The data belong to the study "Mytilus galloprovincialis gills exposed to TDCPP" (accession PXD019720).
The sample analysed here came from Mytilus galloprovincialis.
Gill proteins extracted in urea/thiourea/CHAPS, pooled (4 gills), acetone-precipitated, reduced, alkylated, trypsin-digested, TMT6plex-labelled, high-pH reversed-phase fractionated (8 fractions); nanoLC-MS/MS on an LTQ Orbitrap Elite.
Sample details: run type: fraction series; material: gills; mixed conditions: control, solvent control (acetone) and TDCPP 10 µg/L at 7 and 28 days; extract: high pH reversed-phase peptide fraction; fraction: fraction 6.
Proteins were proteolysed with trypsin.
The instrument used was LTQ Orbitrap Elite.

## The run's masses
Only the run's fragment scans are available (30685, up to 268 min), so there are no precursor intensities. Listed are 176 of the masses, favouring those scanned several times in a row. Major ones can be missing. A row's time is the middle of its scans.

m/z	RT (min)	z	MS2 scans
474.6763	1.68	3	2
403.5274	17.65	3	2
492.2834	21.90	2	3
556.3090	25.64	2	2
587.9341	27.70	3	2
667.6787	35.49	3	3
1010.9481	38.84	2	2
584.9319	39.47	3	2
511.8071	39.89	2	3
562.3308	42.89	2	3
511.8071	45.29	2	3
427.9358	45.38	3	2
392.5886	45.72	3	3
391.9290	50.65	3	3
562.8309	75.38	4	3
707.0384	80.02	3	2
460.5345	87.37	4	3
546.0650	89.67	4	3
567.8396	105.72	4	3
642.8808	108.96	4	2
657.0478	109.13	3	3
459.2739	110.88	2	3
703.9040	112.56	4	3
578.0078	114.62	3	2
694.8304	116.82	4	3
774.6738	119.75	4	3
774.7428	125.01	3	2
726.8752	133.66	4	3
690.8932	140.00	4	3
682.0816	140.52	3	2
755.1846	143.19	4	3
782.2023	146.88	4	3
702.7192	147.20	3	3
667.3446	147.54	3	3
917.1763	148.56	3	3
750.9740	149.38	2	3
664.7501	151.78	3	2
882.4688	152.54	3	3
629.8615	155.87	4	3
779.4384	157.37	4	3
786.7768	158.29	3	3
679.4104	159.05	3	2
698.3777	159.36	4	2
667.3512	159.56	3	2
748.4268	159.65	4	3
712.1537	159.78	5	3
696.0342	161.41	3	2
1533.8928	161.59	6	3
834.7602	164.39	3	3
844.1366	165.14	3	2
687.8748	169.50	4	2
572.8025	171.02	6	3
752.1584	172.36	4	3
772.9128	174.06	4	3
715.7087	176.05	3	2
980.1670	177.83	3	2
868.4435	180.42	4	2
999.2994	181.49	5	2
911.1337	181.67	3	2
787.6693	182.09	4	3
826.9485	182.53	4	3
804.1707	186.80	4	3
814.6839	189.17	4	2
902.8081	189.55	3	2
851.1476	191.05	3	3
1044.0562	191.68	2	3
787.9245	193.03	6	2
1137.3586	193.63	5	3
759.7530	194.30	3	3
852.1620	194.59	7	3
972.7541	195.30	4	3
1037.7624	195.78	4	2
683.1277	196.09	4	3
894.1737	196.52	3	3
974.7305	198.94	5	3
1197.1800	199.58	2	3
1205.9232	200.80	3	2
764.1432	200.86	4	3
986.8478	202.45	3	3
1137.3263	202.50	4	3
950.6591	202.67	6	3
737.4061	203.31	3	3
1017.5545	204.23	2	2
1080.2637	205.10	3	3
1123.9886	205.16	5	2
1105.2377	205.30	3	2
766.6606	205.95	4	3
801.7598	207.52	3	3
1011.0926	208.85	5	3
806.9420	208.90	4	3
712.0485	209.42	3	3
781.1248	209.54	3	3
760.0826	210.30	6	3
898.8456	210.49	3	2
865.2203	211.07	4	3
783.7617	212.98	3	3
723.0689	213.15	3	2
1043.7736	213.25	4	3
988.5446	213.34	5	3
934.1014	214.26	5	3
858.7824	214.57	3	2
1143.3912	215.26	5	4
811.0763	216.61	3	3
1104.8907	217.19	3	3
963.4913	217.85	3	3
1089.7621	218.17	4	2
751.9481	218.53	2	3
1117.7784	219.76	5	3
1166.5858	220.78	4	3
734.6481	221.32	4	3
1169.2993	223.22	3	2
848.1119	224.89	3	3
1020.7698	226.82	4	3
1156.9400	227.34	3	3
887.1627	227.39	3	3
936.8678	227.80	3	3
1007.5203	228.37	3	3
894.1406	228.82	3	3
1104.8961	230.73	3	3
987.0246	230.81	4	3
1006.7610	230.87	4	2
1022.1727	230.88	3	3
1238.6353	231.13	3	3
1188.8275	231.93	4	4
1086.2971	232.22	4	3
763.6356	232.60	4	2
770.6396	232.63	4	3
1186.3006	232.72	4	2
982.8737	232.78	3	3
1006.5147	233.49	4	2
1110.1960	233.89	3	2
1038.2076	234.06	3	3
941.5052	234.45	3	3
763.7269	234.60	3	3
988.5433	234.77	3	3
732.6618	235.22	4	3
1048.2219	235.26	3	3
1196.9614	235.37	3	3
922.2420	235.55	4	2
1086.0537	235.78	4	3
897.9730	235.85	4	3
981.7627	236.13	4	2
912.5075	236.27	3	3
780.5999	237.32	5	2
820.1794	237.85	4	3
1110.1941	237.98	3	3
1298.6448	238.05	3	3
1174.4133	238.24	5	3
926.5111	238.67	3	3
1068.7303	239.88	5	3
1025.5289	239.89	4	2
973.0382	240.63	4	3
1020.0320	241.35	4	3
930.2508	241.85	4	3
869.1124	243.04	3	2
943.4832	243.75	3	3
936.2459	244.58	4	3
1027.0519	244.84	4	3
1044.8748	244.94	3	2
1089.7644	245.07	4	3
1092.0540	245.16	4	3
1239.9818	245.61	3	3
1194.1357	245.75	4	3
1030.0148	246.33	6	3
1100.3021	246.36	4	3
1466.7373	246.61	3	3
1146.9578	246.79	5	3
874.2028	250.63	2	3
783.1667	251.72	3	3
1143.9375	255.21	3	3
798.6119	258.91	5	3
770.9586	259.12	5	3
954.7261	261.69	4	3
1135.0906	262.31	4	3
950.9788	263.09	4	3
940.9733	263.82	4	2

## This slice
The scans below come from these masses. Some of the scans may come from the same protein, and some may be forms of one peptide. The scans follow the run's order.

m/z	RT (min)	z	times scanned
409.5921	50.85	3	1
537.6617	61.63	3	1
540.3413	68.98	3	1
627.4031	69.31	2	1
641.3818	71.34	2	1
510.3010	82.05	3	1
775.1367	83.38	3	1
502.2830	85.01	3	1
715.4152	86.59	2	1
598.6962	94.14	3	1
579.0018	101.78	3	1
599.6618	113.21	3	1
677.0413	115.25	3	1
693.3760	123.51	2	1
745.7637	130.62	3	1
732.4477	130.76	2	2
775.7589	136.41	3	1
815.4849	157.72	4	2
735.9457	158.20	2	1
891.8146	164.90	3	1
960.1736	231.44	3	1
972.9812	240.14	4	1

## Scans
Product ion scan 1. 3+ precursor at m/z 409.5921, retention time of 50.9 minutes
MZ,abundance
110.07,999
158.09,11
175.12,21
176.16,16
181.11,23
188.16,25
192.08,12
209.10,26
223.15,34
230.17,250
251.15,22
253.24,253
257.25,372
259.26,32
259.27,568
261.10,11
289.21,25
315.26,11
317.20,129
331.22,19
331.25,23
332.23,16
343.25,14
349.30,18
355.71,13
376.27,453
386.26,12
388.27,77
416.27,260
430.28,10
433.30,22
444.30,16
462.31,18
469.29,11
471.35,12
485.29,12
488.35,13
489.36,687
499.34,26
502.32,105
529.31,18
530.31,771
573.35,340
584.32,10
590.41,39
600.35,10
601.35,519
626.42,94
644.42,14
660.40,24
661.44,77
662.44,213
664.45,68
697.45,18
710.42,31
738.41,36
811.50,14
Putative peptide: [+229.1629]-SVNAHLK[+229.1629] 0.99
Identified fragments: Imm-H 110.07; internal-AH-CO 181.11; internal-AH 209.10; internal-HL-CO 223.15; intact tag 230.17; internal-HL 251.15; a1 289.21; b1 317.20; y1 376.27; a2 388.27; b2 416.27; y2-H2O 471.35; y2 489.36; a3 502.32; b3 530.31; a4 573.35; b4-NH3 584.32; b4 601.35; y3 626.42; y4 697.45; a5 710.42; b5 738.41; y5 811.50

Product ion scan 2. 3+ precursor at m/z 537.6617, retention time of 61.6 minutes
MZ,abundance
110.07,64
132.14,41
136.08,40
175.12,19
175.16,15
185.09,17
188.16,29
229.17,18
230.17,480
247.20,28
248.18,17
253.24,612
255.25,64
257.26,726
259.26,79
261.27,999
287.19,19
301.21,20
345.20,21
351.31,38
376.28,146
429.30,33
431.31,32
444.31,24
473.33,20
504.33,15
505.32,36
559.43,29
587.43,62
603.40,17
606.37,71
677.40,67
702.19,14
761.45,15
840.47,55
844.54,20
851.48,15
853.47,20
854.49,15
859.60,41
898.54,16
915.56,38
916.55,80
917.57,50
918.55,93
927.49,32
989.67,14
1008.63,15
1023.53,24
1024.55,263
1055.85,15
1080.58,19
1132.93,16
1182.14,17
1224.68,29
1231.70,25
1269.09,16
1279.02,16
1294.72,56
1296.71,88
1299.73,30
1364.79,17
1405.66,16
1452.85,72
Putative peptide: [+229.1629]-K[+229.1629]PSYATEK[+229.1629] 0.99
Identified fragments: Imm-Y 136.08; intact tag 230.17; y1 376.28; y2 505.32; a1 559.43; b1 587.43; y3 606.37; y4 677.40; y5 840.47; y6 927.49; y7 1024.55

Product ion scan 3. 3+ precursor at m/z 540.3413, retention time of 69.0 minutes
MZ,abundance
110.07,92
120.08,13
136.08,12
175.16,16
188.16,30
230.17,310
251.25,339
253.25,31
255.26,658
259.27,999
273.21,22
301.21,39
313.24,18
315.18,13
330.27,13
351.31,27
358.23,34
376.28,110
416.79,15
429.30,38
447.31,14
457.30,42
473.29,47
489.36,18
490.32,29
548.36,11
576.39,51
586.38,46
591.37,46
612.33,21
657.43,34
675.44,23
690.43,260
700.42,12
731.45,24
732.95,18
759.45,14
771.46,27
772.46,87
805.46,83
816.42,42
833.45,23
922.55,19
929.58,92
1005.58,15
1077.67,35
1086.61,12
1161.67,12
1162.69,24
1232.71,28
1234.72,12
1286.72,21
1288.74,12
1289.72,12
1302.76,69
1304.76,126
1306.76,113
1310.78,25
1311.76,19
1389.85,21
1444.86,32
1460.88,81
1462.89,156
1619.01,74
Putative peptide: [+229.1629]-AGVK[+229.1629]N[+0.9840]NSLK[+229.1629] 0.99
Identified fragments: intact tag 230.17; a1 273.21; b1 301.21; b2 358.23; y1 376.28; a3 429.30; b3 457.30; y2 489.36; y3 576.39; y4 690.43; y5 805.46; b5 929.58; precursor 1619.01

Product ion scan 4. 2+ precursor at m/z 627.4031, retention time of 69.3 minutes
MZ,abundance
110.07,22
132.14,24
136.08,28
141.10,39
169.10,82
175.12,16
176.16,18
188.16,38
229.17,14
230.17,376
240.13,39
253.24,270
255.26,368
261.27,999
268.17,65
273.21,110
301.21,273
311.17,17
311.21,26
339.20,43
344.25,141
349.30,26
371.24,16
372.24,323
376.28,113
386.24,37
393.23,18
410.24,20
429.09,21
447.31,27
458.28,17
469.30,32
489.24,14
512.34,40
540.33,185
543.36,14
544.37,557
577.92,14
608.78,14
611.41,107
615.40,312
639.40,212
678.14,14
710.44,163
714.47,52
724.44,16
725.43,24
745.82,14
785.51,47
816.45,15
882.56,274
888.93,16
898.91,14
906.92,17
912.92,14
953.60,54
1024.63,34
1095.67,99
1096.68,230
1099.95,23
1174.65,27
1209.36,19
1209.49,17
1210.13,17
Putative peptide: [+229.1629]-AAPAVAPAK[+229.1629] 0.99
Identified fragments: internal-AP-CO 141.10; internal-AP 169.10; intact tag 230.17; internal-APA 240.13; internal-PAV 268.17; a1 273.21; b1 301.21; internal-APAV 339.20; a2 344.25; b2 372.24; y1 376.28; y2 447.31; b3 469.30; a4 512.34; b4 540.33; y3 544.37; a5 611.41; y4 615.40; b5 639.40; b6 710.44; y5 714.47; y6 785.51; y7 882.56; y8 953.60

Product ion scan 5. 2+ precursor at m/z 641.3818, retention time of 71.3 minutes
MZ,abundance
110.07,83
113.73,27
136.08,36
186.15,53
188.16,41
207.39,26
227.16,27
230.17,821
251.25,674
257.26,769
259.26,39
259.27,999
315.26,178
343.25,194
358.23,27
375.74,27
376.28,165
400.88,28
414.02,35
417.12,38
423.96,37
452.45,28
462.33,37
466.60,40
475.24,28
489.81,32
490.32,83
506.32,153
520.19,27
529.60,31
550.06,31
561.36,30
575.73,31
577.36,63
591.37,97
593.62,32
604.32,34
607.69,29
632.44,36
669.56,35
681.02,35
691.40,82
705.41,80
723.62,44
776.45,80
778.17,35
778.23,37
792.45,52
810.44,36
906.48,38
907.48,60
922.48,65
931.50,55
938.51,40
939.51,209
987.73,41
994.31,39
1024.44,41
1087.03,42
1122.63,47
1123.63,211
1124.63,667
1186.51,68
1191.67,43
Putative peptide: [+229.1629]-IYANTNK[+229.1629] 0.99
Identified fragments: Imm-Y 136.08; intact tag 230.17; a1 315.26; b1 343.25; y1 376.28; y2 490.32; b2 506.32; b3 577.36; y3 591.37; b4 691.40; y4 705.41; y5 776.45; b5 792.45; b6 906.48; y6-NH3 922.48; y6 939.51

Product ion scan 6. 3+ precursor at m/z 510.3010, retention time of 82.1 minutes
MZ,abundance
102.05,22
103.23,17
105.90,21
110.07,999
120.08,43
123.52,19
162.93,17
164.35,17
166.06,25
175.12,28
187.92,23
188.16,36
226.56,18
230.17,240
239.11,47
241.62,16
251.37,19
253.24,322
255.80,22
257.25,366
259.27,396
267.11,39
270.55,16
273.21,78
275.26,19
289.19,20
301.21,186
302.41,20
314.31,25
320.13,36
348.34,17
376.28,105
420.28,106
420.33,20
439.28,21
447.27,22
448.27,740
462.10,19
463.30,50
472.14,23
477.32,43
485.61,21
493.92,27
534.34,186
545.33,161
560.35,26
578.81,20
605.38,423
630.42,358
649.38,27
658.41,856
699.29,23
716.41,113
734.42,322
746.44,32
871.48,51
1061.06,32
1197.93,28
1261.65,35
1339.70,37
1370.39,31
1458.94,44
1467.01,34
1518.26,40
Putative peptide: [+229.1629]-AFPLHEAGTK[+229.1629] 0.99
Identified fragments: Imm-E 102.05; Imm-H 110.07; Imm-F 120.08; intact tag 230.17; internal-HE-CO 239.11; internal-HE 267.11; a1 273.21; b1 301.21; y1 376.28; a2 420.28; b2 448.27; y2 477.32; y3 534.34; b3 545.33; y4 605.38; a4 630.42; b4 658.41; y5-H2O 716.41; y5 734.42; y6 871.48

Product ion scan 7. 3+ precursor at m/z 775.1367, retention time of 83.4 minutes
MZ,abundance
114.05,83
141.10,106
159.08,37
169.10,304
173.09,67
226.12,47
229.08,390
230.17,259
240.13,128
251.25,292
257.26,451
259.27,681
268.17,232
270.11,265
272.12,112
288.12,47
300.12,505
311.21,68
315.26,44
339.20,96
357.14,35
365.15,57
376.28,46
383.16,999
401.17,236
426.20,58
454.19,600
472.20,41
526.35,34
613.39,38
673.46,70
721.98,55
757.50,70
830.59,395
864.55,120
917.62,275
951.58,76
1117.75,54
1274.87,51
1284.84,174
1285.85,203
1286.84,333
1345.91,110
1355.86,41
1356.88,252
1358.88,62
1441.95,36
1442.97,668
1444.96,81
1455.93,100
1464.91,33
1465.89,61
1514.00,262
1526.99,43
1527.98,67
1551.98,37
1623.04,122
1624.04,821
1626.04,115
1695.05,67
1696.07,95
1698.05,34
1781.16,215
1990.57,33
Putative peptide: [+42.0106]-ADATAAPAVAPAK[+229.1629]SPK[+229.1629]K[+229.1629] 0.99
Identified fragments: b1 114.05; internal-AP-CO 141.10; internal-AP 169.10; internal-AT 173.09; b2 229.08; intact tag 230.17; internal-AAP 240.13; internal-PAV 268.17; internal-DAT-H2O 270.11; a3 272.12; internal-DAT 288.12; b3 300.12; internal-APAV 339.20; y1 376.28; b4-H2O 383.16; b4 401.17; b5-H2O 454.19; b5 472.20; internal-PAK[+229.1629] 526.35; internal-PAK[+229.1629]S 613.39; y6(2+) 673.46; y7(2+) 721.98; y8(2+) 757.50; y3 830.59; y4 917.62; y5 1274.87; y6 1345.91; y7 1442.97; y8 1514.00; y11 1781.16

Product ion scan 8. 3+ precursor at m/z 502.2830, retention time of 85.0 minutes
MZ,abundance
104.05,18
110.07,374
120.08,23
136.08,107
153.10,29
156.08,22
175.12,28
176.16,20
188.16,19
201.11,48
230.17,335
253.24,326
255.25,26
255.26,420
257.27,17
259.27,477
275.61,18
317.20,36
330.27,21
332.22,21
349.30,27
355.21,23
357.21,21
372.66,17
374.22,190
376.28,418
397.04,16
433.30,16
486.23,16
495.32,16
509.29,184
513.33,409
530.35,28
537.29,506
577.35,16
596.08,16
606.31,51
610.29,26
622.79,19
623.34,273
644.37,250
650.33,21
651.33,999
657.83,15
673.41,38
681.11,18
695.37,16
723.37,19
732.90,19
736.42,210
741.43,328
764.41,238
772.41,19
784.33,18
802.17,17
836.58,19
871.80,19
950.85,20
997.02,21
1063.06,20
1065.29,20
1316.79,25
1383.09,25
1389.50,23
Putative peptide: [+229.1629]-SGYNLPMHK[+229.1629] 0.99
Identified fragments: Imm-M 104.05; Imm-H 110.07; Imm-Y 136.08; intact tag 230.17; b1 317.20; b2 374.22; y1 376.28; y2-H2O 495.32; a3 509.29; y2 513.33; b3 537.29; a4 623.34; y3 644.37; b4 651.33; a5 736.42; y4 741.43; b5 764.41

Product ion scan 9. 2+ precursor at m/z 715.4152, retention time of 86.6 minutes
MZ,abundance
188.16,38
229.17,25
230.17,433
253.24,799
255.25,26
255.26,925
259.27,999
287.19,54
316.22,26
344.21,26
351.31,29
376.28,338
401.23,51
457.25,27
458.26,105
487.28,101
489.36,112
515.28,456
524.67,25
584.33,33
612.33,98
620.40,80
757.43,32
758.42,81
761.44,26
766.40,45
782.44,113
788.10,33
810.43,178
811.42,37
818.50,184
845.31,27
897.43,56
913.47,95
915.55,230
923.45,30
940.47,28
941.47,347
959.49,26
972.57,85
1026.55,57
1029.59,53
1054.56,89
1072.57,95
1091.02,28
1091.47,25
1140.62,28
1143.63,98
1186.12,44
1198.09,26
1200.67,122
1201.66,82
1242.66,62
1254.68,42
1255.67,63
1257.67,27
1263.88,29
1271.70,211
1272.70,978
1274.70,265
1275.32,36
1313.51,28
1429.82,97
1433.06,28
Putative peptide: [+229.1629]-GGGGGPPTMIK[+229.1629] 0.99
Identified fragments: intact tag 230.17; b1 287.19; a2 316.22; b2 344.21; y1 376.28; b3 401.23; b4 458.26; a5 487.28; y2 489.36; b5 515.28; a6 584.33; b6 612.33; y3 620.40; a8 782.44; b8 810.43; y5 818.50; a9 913.47; y6 915.55; b9-H2O 923.45; b9 941.47; y7 972.57; a10 1026.55; y8 1029.59; b10 1054.56; y10 1143.63; precursor 1429.82

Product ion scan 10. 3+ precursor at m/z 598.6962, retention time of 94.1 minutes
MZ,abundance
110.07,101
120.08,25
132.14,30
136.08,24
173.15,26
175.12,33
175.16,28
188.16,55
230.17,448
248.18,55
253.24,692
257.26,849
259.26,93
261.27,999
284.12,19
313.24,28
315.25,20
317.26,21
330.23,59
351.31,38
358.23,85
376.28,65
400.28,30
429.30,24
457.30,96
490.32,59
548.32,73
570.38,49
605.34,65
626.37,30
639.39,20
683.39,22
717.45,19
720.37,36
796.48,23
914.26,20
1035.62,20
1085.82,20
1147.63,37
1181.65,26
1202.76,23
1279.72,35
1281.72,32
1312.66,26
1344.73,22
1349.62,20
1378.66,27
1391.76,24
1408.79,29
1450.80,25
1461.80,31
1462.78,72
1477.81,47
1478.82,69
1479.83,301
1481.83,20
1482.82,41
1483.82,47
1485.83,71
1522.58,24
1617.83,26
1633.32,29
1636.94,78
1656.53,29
Putative peptide: [+229.1629]-QVLFK[+229.1629]DDNK[+229.1629] 0.90
Identified fragments: Imm-F 120.08; intact tag 230.17; a1 330.23; b1 358.23; y1 376.28; a2 429.30; b2 457.30; y2 490.32; b3 570.38; y3 605.34; b4 717.45; y4 720.37

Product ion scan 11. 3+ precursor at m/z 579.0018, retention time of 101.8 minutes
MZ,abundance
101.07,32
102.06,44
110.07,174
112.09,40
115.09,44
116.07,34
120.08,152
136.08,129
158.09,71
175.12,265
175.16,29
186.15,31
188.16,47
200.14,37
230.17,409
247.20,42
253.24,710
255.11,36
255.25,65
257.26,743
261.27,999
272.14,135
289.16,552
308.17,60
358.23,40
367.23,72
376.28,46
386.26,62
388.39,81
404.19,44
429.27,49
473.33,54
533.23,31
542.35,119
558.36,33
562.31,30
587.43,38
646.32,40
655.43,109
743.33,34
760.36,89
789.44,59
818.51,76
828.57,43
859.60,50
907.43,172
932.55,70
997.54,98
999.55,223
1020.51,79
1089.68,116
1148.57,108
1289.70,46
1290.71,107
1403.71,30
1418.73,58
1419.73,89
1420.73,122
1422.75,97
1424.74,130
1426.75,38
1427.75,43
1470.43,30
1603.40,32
Putative peptide: [+229.1629]-K[+229.1629]QLFNIEDNR 0.99
Identified fragments: Imm-Q 101.07; Imm-E 102.06; Imm-R-NH3 112.09; Imm-F 120.08; y1-NH3 158.09; y1 175.12; intact tag 230.17; y2-NH3 272.14; y2 289.16; y3 404.19; y4 533.23; b1 587.43; y5 646.32; y6-NH3 743.33; y6 760.36; b3 828.57; y7 907.43; y8 1020.51; b5 1089.68; y9 1148.57

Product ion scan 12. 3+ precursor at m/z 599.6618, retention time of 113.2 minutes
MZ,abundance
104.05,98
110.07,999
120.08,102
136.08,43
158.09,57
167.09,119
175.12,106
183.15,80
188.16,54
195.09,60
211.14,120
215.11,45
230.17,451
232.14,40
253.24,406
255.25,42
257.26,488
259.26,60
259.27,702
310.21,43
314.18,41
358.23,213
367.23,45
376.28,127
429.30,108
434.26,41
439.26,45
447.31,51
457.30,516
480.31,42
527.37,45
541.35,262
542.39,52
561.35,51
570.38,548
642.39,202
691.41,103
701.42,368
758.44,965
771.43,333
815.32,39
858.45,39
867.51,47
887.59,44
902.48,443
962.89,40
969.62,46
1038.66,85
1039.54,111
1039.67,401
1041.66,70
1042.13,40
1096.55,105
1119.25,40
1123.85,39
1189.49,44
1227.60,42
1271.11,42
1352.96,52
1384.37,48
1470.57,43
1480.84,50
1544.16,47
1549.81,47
Putative peptide: [+229.1629]-GAVIMGHMETPIVGR 0.95
Identified fragments: Imm-M 104.05; Imm-H 110.07; y1-NH3 158.09; internal-GH-CO 167.09; y1 175.12; internal-PI-CO 183.15; internal-GH 195.09; internal-PI 211.14; y2-NH3 215.11; intact tag 230.17; y2 232.14; internal-PIV 310.21; y3-NH3 314.18; b2 358.23; a3 429.30; b3 457.30; y5 541.35; a4 542.39; b4 570.38; y6 642.39; b5 701.42; b6 758.44; y7 771.43; y8 902.48; y9 1039.54; y10 1096.55; y11 1227.60

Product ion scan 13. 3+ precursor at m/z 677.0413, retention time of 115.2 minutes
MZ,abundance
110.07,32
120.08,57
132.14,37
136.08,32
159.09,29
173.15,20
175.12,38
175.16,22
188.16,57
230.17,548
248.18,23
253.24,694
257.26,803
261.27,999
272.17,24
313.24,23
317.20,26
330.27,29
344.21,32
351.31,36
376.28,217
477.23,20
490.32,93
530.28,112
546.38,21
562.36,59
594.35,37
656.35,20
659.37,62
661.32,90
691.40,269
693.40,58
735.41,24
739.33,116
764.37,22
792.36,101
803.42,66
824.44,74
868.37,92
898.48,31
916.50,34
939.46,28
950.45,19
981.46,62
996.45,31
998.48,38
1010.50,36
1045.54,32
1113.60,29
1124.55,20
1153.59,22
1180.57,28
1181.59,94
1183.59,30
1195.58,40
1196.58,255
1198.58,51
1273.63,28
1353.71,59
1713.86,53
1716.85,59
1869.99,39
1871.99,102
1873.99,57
Putative peptide: [+229.1629]-SC[+57.0215]FDELK[+229.1629]PSMK[+229.1629] 0.90
Identified fragments: Imm-F 120.08; intact tag 230.17; b1 317.20; y1 376.28; b2 477.23; y3 594.35; y4 691.40; b4 739.33; b5 868.37; b6 981.46

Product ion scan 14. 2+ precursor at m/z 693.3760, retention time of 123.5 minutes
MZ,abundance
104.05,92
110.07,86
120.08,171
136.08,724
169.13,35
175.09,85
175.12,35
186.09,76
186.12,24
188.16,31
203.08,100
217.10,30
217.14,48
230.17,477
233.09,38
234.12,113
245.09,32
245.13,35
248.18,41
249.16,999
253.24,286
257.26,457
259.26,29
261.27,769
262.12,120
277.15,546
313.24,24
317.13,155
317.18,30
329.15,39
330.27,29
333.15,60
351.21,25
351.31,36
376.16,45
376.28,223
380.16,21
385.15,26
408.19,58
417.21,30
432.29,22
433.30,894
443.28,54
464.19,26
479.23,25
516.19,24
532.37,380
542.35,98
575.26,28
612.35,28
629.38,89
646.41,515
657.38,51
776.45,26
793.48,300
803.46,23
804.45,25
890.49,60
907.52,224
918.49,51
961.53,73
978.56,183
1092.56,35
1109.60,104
Putative peptide: YIMANFNVGK[+229.1629] 0.99
Identified fragments: Imm-M 104.05; Imm-F 120.08; Imm-Y 136.08; internal-MA-CO 175.09; internal-AN 186.09; internal-MA 203.08; internal-IM-CO 217.14; intact tag 230.17; internal-NF-CO 234.12; internal-IM 245.13; a2 249.16; internal-NF 262.12; b2 277.15; internal-MAN 317.13; internal-ANF 333.15; internal-NFN 376.16; y1 376.28; b3 408.19; y2 433.30; internal-MANF 464.19; b4 479.23; y3 532.37; b5-H2O 575.26; y4-NH3 629.38; y4 646.41; y5-NH3 776.45; y5 793.48; y6-NH3 890.49; y6 907.52; y7-NH3 961.53; y7 978.56; y8-NH3 1092.56; y8 1109.60

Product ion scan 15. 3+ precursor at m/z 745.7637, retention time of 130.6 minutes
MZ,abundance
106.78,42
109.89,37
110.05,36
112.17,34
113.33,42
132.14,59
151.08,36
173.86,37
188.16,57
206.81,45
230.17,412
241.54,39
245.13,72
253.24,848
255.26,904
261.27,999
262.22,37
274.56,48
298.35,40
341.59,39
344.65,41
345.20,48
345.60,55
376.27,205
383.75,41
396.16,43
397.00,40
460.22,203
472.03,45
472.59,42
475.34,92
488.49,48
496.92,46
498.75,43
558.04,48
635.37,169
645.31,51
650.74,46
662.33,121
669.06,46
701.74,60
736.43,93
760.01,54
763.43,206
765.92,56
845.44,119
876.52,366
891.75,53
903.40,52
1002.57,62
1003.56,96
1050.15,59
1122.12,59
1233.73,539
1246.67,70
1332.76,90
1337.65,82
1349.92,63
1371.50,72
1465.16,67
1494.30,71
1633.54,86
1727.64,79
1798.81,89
Putative peptide: [+229.1629]-DDQGK[+229.1629]PFILQC[+57.0215]VK[+229.1629] 0.99
Identified fragments: intact tag 230.17; b1 345.20; y1 376.27; b2 460.22; y2 475.34; y3 635.37; b4 645.31; y4 763.43; y5 876.52; b5 1002.57; y8 1233.73; b7 1246.67

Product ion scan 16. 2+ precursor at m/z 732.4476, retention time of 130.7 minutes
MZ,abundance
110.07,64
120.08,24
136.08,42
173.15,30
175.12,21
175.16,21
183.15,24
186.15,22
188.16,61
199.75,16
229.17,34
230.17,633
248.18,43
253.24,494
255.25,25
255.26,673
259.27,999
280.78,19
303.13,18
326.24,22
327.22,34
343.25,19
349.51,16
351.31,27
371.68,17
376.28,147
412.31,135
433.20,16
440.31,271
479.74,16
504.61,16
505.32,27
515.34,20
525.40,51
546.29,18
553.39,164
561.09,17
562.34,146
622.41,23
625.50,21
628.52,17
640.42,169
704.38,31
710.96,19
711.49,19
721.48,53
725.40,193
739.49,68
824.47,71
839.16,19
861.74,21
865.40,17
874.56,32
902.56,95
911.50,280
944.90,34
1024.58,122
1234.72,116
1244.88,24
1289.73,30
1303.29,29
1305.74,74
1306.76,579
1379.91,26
Putative peptide: [+229.1629]-PLISVYGEK[+229.1629] 0.99
Identified fragments: Imm-Y 136.08; intact tag 230.17; b1 327.22; y1 376.28; a2 412.31; b2 440.31; y2 505.32; a3 525.40; b3 553.39; y3 562.34; b4-H2O 622.41; b4 640.42; a5 711.49; b5-H2O 721.48; y4 725.40; b5 739.49; y5 824.47; a6 874.56; b6 902.56; y6 911.50; y7 1024.58

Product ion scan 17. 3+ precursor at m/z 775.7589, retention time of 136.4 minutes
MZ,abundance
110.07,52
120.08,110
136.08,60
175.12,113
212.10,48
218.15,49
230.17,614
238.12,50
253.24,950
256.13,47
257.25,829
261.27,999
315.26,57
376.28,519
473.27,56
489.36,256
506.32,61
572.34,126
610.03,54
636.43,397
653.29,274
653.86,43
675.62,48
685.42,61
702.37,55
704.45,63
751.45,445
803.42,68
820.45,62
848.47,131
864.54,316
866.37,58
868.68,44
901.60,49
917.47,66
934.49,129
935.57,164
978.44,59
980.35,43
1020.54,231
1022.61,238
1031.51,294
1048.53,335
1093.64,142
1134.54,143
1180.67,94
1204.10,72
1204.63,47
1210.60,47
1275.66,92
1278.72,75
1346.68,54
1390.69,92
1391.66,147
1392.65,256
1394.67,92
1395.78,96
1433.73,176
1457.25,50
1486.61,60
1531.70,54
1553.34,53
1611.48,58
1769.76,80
Putative peptide: [+229.1629]-GRFETNNPSASALDFIK[+229.1629] 0.99
Identified fragments: Imm-F 120.08; intact tag 230.17; internal-PSA-H2O 238.12; internal-PSA 256.13; y1 376.28; y2 489.36; y3 636.43; b4-NH3 702.37; y4 751.45; b5-NH3 803.42; b5 820.45; y5 864.54; b6-NH3 917.47; b6 934.49; y6 935.57; a7 1020.54; y7 1022.61; b7-NH3 1031.51; b7 1048.53; y8 1093.64; y9 1180.67; b11 1390.69

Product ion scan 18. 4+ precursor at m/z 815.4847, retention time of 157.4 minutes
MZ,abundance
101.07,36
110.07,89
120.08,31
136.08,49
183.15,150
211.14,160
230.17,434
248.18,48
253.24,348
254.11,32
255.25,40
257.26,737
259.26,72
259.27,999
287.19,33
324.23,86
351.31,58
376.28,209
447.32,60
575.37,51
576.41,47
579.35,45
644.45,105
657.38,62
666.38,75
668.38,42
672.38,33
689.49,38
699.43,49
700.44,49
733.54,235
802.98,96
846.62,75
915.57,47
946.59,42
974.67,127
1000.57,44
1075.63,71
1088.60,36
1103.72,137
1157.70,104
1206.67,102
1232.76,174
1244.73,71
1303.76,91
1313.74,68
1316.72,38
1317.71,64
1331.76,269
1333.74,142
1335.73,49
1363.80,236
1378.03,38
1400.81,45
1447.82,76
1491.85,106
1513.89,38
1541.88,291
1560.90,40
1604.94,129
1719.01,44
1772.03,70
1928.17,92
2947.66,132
Putative peptide: [+229.1629]-GK[+229.1629]PSSIESSPIILQMEEQIK[+229.1629]K[+229.1629] 0.99
Identified fragments: Imm-Q 101.07; intact tag 230.17; b1 287.19; internal-PII 324.23; y1 376.28; b7(2+) 579.35; b2 644.45; b9-H2O(2+) 657.38; b9(2+) 666.38; y2 733.54; y9(2+) 802.98; y3 846.62; b5 915.57; y4 974.67; y5 1103.72; b7 1157.70; y6 1232.76; b8 1244.73; a9 1303.76; b9-H2O 1313.74; b9 1331.76; y7 1363.80; y8 1491.85; a11 1513.89; b11 1541.88; y9 1604.94; y12 1928.17

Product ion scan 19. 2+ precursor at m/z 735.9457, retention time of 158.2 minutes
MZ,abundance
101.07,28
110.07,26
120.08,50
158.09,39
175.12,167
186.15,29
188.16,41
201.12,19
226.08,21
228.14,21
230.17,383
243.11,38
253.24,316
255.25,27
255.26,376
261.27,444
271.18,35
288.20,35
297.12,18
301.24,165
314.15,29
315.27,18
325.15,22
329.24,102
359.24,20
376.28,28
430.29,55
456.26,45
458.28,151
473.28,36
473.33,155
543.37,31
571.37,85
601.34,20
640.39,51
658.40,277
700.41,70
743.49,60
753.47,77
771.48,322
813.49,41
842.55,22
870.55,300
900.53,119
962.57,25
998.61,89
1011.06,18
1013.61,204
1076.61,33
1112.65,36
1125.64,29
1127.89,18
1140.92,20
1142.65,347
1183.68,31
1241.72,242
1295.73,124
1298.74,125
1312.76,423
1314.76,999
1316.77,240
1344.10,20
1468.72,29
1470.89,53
Putative peptide: [+229.1629]-VELSLVQNALR 0.99
Identified fragments: Imm-Q 101.07; y1-NH3 158.09; y1 175.12; intact tag 230.17; y2-NH3 271.18; y2 288.20; a1 301.24; internal-QNA 314.15; b1 329.24; y3 359.24; a2 430.29; y4-NH3 456.26; b2 458.28; y4 473.28; a3 543.37; b3 571.37; y5 601.34; b4-H2O 640.39; b4 658.40; y6 700.41; a5 743.49; b5-H2O 753.47; b5 771.48; y7 813.49; a6 842.55; b6 870.55; y8 900.53; b7 998.61; y9 1013.61; b8 1112.65; y10 1142.65; b9 1183.68; precursor 1470.89

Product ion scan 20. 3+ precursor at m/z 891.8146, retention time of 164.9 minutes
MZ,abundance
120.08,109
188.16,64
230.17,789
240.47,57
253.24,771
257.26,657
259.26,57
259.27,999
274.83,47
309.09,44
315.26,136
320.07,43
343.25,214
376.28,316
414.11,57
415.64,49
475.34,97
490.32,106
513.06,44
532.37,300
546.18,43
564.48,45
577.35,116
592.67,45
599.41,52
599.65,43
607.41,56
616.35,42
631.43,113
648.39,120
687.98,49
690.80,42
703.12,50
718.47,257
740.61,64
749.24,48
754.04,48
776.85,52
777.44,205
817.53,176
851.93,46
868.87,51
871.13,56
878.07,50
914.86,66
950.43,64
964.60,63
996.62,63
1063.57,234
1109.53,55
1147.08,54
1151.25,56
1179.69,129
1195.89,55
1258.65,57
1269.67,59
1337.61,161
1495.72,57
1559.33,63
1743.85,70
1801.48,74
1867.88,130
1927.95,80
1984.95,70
Putative peptide: [+229.1629]-IFSAEFRPDSDSQFVSVGVK[+229.1629] 0.99
Identified fragments: Imm-F 120.08; intact tag 230.17; a1 315.26; b1 343.25; y1 376.28; y2 475.34; b2 490.32; y3 532.37; b3 577.35; y4 631.43; b4 648.39; y5 718.47; b5 777.44; y6 817.53; y7 964.60; b7-NH3 1063.57; y9 1179.69

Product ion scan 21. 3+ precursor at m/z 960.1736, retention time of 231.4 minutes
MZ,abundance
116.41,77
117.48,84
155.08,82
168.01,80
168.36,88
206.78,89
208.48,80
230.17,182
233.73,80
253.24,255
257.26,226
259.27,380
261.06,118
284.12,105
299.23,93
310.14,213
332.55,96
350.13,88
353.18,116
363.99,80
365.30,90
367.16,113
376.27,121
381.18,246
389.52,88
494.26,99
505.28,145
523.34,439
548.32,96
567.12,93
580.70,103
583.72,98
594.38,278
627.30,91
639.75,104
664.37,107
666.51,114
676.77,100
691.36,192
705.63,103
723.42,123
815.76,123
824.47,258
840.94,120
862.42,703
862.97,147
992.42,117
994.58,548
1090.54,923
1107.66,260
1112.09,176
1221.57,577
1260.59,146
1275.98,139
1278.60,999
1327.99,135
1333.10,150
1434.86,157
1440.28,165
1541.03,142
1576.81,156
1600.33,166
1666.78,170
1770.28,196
Putative peptide: [+229.1629]-SSTWGNVEMGPPDAILGLTEAFK[+229.1629] 0.99
Identified fragments: internal-GP 155.08; intact tag 230.17; internal-PDA 284.12; internal-PPD 310.14; internal-GPPD 367.16; y1 376.27; internal-PPDA 381.18; internal-PPDAI 494.26; b3 505.28; y2 523.34; y3 594.38; b4 691.36; y4 723.42; y5 824.47; b6 862.42; y7 994.58; b8 1090.54; y8 1107.66; b9 1221.57; b10-H2O 1260.59; b10 1278.60

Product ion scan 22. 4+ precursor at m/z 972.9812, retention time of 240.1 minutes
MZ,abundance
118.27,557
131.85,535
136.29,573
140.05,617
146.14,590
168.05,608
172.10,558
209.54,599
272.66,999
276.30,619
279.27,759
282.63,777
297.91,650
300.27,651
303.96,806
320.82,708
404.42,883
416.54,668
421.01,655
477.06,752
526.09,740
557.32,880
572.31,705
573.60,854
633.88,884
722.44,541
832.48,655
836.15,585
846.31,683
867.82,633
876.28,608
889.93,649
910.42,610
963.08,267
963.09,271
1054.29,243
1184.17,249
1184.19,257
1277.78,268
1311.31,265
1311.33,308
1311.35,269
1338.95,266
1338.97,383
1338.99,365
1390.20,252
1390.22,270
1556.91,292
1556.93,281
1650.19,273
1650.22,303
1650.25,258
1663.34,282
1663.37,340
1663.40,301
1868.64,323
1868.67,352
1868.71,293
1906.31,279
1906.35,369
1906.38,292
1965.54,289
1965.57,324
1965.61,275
Putative peptide: none found

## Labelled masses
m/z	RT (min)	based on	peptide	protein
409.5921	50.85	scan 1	[+229.1629]-SVNAHLK[+229.1629]	Histone H1/5 (A0A8B6HL96)
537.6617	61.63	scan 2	[+229.1629]-K[+229.1629]PSYATEK[+229.1629]	PH domain-containing protein (A0A8B6GK12)
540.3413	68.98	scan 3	[+229.1629]-AGVK[+229.1629]N[+0.9840]NSLK[+229.1629]	Histone H1/5 (A0A8B6HL96)
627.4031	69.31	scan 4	[+229.1629]-AAPAVAPAK[+229.1629]	Histone H1/5 (A0A8B6HL96)
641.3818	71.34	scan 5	[+229.1629]-IYANTNK[+229.1629]	Echinoderm microtubule-associated protein-like 6 (A0A8B6BJR3)
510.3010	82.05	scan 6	[+229.1629]-AFPLHEAGTK[+229.1629]	Echinoderm microtubule-associated protein-like 6 (A0A8B6BJR3)
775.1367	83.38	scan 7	[+42.0106]-ADATAAPAVAPAK[+229.1629]SPK[+229.1629]K[+229.1629]	Histone H1/5 (A0A8B6HL96)
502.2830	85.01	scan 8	[+229.1629]-SGYNLPMHK[+229.1629]	Large subunit ribosomal protein L4e (A0A8B6BT14)
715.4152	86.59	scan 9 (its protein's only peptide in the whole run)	[+229.1629]-GGGGGPPTMIK[+229.1629]	NADH dehydrogenase [ubiquinone] 1 beta subcomplex subunit 5, mitochondrial (A0A8B6CFT9) (rests on one peptide)
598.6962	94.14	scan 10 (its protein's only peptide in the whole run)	[+229.1629]-QVLFK[+229.1629]DDNK[+229.1629]	Golgi integral membrane protein 4 (A0A8B6G3G3) (rests on one peptide)
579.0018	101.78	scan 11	[+229.1629]-K[+229.1629]QLFNIEDNR	EF-hand domain-containing protein (A0A8B6G050)
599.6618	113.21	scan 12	[+229.1629]-GAVIMGHMETPIVGR	PH domain-containing protein (A0A8B6GK12)
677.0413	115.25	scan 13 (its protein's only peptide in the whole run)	[+229.1629]-SC[+57.0215]FDELK[+229.1629]PSMK[+229.1629]	mRNA export factor (A0A8B6E2J0) (rests on one peptide)
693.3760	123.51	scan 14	YIMANFNVGK[+229.1629]	Histone H1/5 (A0A8B6HL96)
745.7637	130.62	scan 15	[+229.1629]-DDQGK[+229.1629]PFILQC[+57.0215]VK[+229.1629]	Aspartate aminotransferase (A0A8B6G9A0)
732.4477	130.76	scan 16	[+229.1629]-PLISVYGEK[+229.1629]	Large subunit ribosomal protein L4e (A0A8B6BT14)
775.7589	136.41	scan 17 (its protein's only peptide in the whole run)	[+229.1629]-GRFETNNPSASALDFIK[+229.1629]	Heterogeneous nuclear ribonucleoprotein U-like protein 1 (A0A8B6CXJ9) (rests on one peptide)
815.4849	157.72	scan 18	[+229.1629]-GK[+229.1629]PSSIESSPIILQMEEQIK[+229.1629]K[+229.1629]	Superoxide dismutase, Cu-Zn family (A0A8B6H5V4)
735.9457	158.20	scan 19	[+229.1629]-VELSLVQNALR	EF-hand domain-containing protein (A0A8B6G050)
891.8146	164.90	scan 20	[+229.1629]-IFSAEFRPDSDSQFVSVGVK[+229.1629]	Echinoderm microtubule-associated protein-like 6 (A0A8B6BJR3)
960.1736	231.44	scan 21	[+229.1629]-SSTWGNVEMGPPDAILGLTEAFK[+229.1629]	Aspartate aminotransferase (A0A8B6G9A0)
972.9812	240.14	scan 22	unassigned	-

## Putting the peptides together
- Scans 1, 3, 4, 7 and 14: 5 peptides of Histone H1/5 (MGAL_10B020906, A0A8B6HL96). These scans cover residues 2-18, 58-67, 71-77 and 82-90 of its 192 residues.
- Scans 2 and 12: 2 peptides of PH domain-containing protein (MGAL_10B012484, A0A8B6GK12). These scans cover residues 36-43 and 603-617 of its 756 residues.
- Scans 5, 6 and 20: 3 peptides of Echinoderm microtubule-associated protein-like 6 (MGAL_10B049191, A0A8B6BJR3). These scans cover residues 1187-1193, 1368-1387 and 1500-1509 of its 1720 residues.
- Scans 8 and 16: 2 peptides of Large subunit ribosomal protein L4e (MGAL_10B017633, A0A8B6BT14). These scans cover residues 374-382 and 643-651 of its 769 residues.
- Scans 11 and 19: 2 peptides of EF-hand domain-containing protein (MGAL_10B057495, A0A8B6G050). These scans cover residues 193-202 and 250-260 of its 777 residues.
- Scans 15 and 21: 2 peptides of Aspartate aminotransferase (MGAL_10B071831, A0A8B6G9A0). These scans cover residues 28-50 and 67-79 of its 428 residues.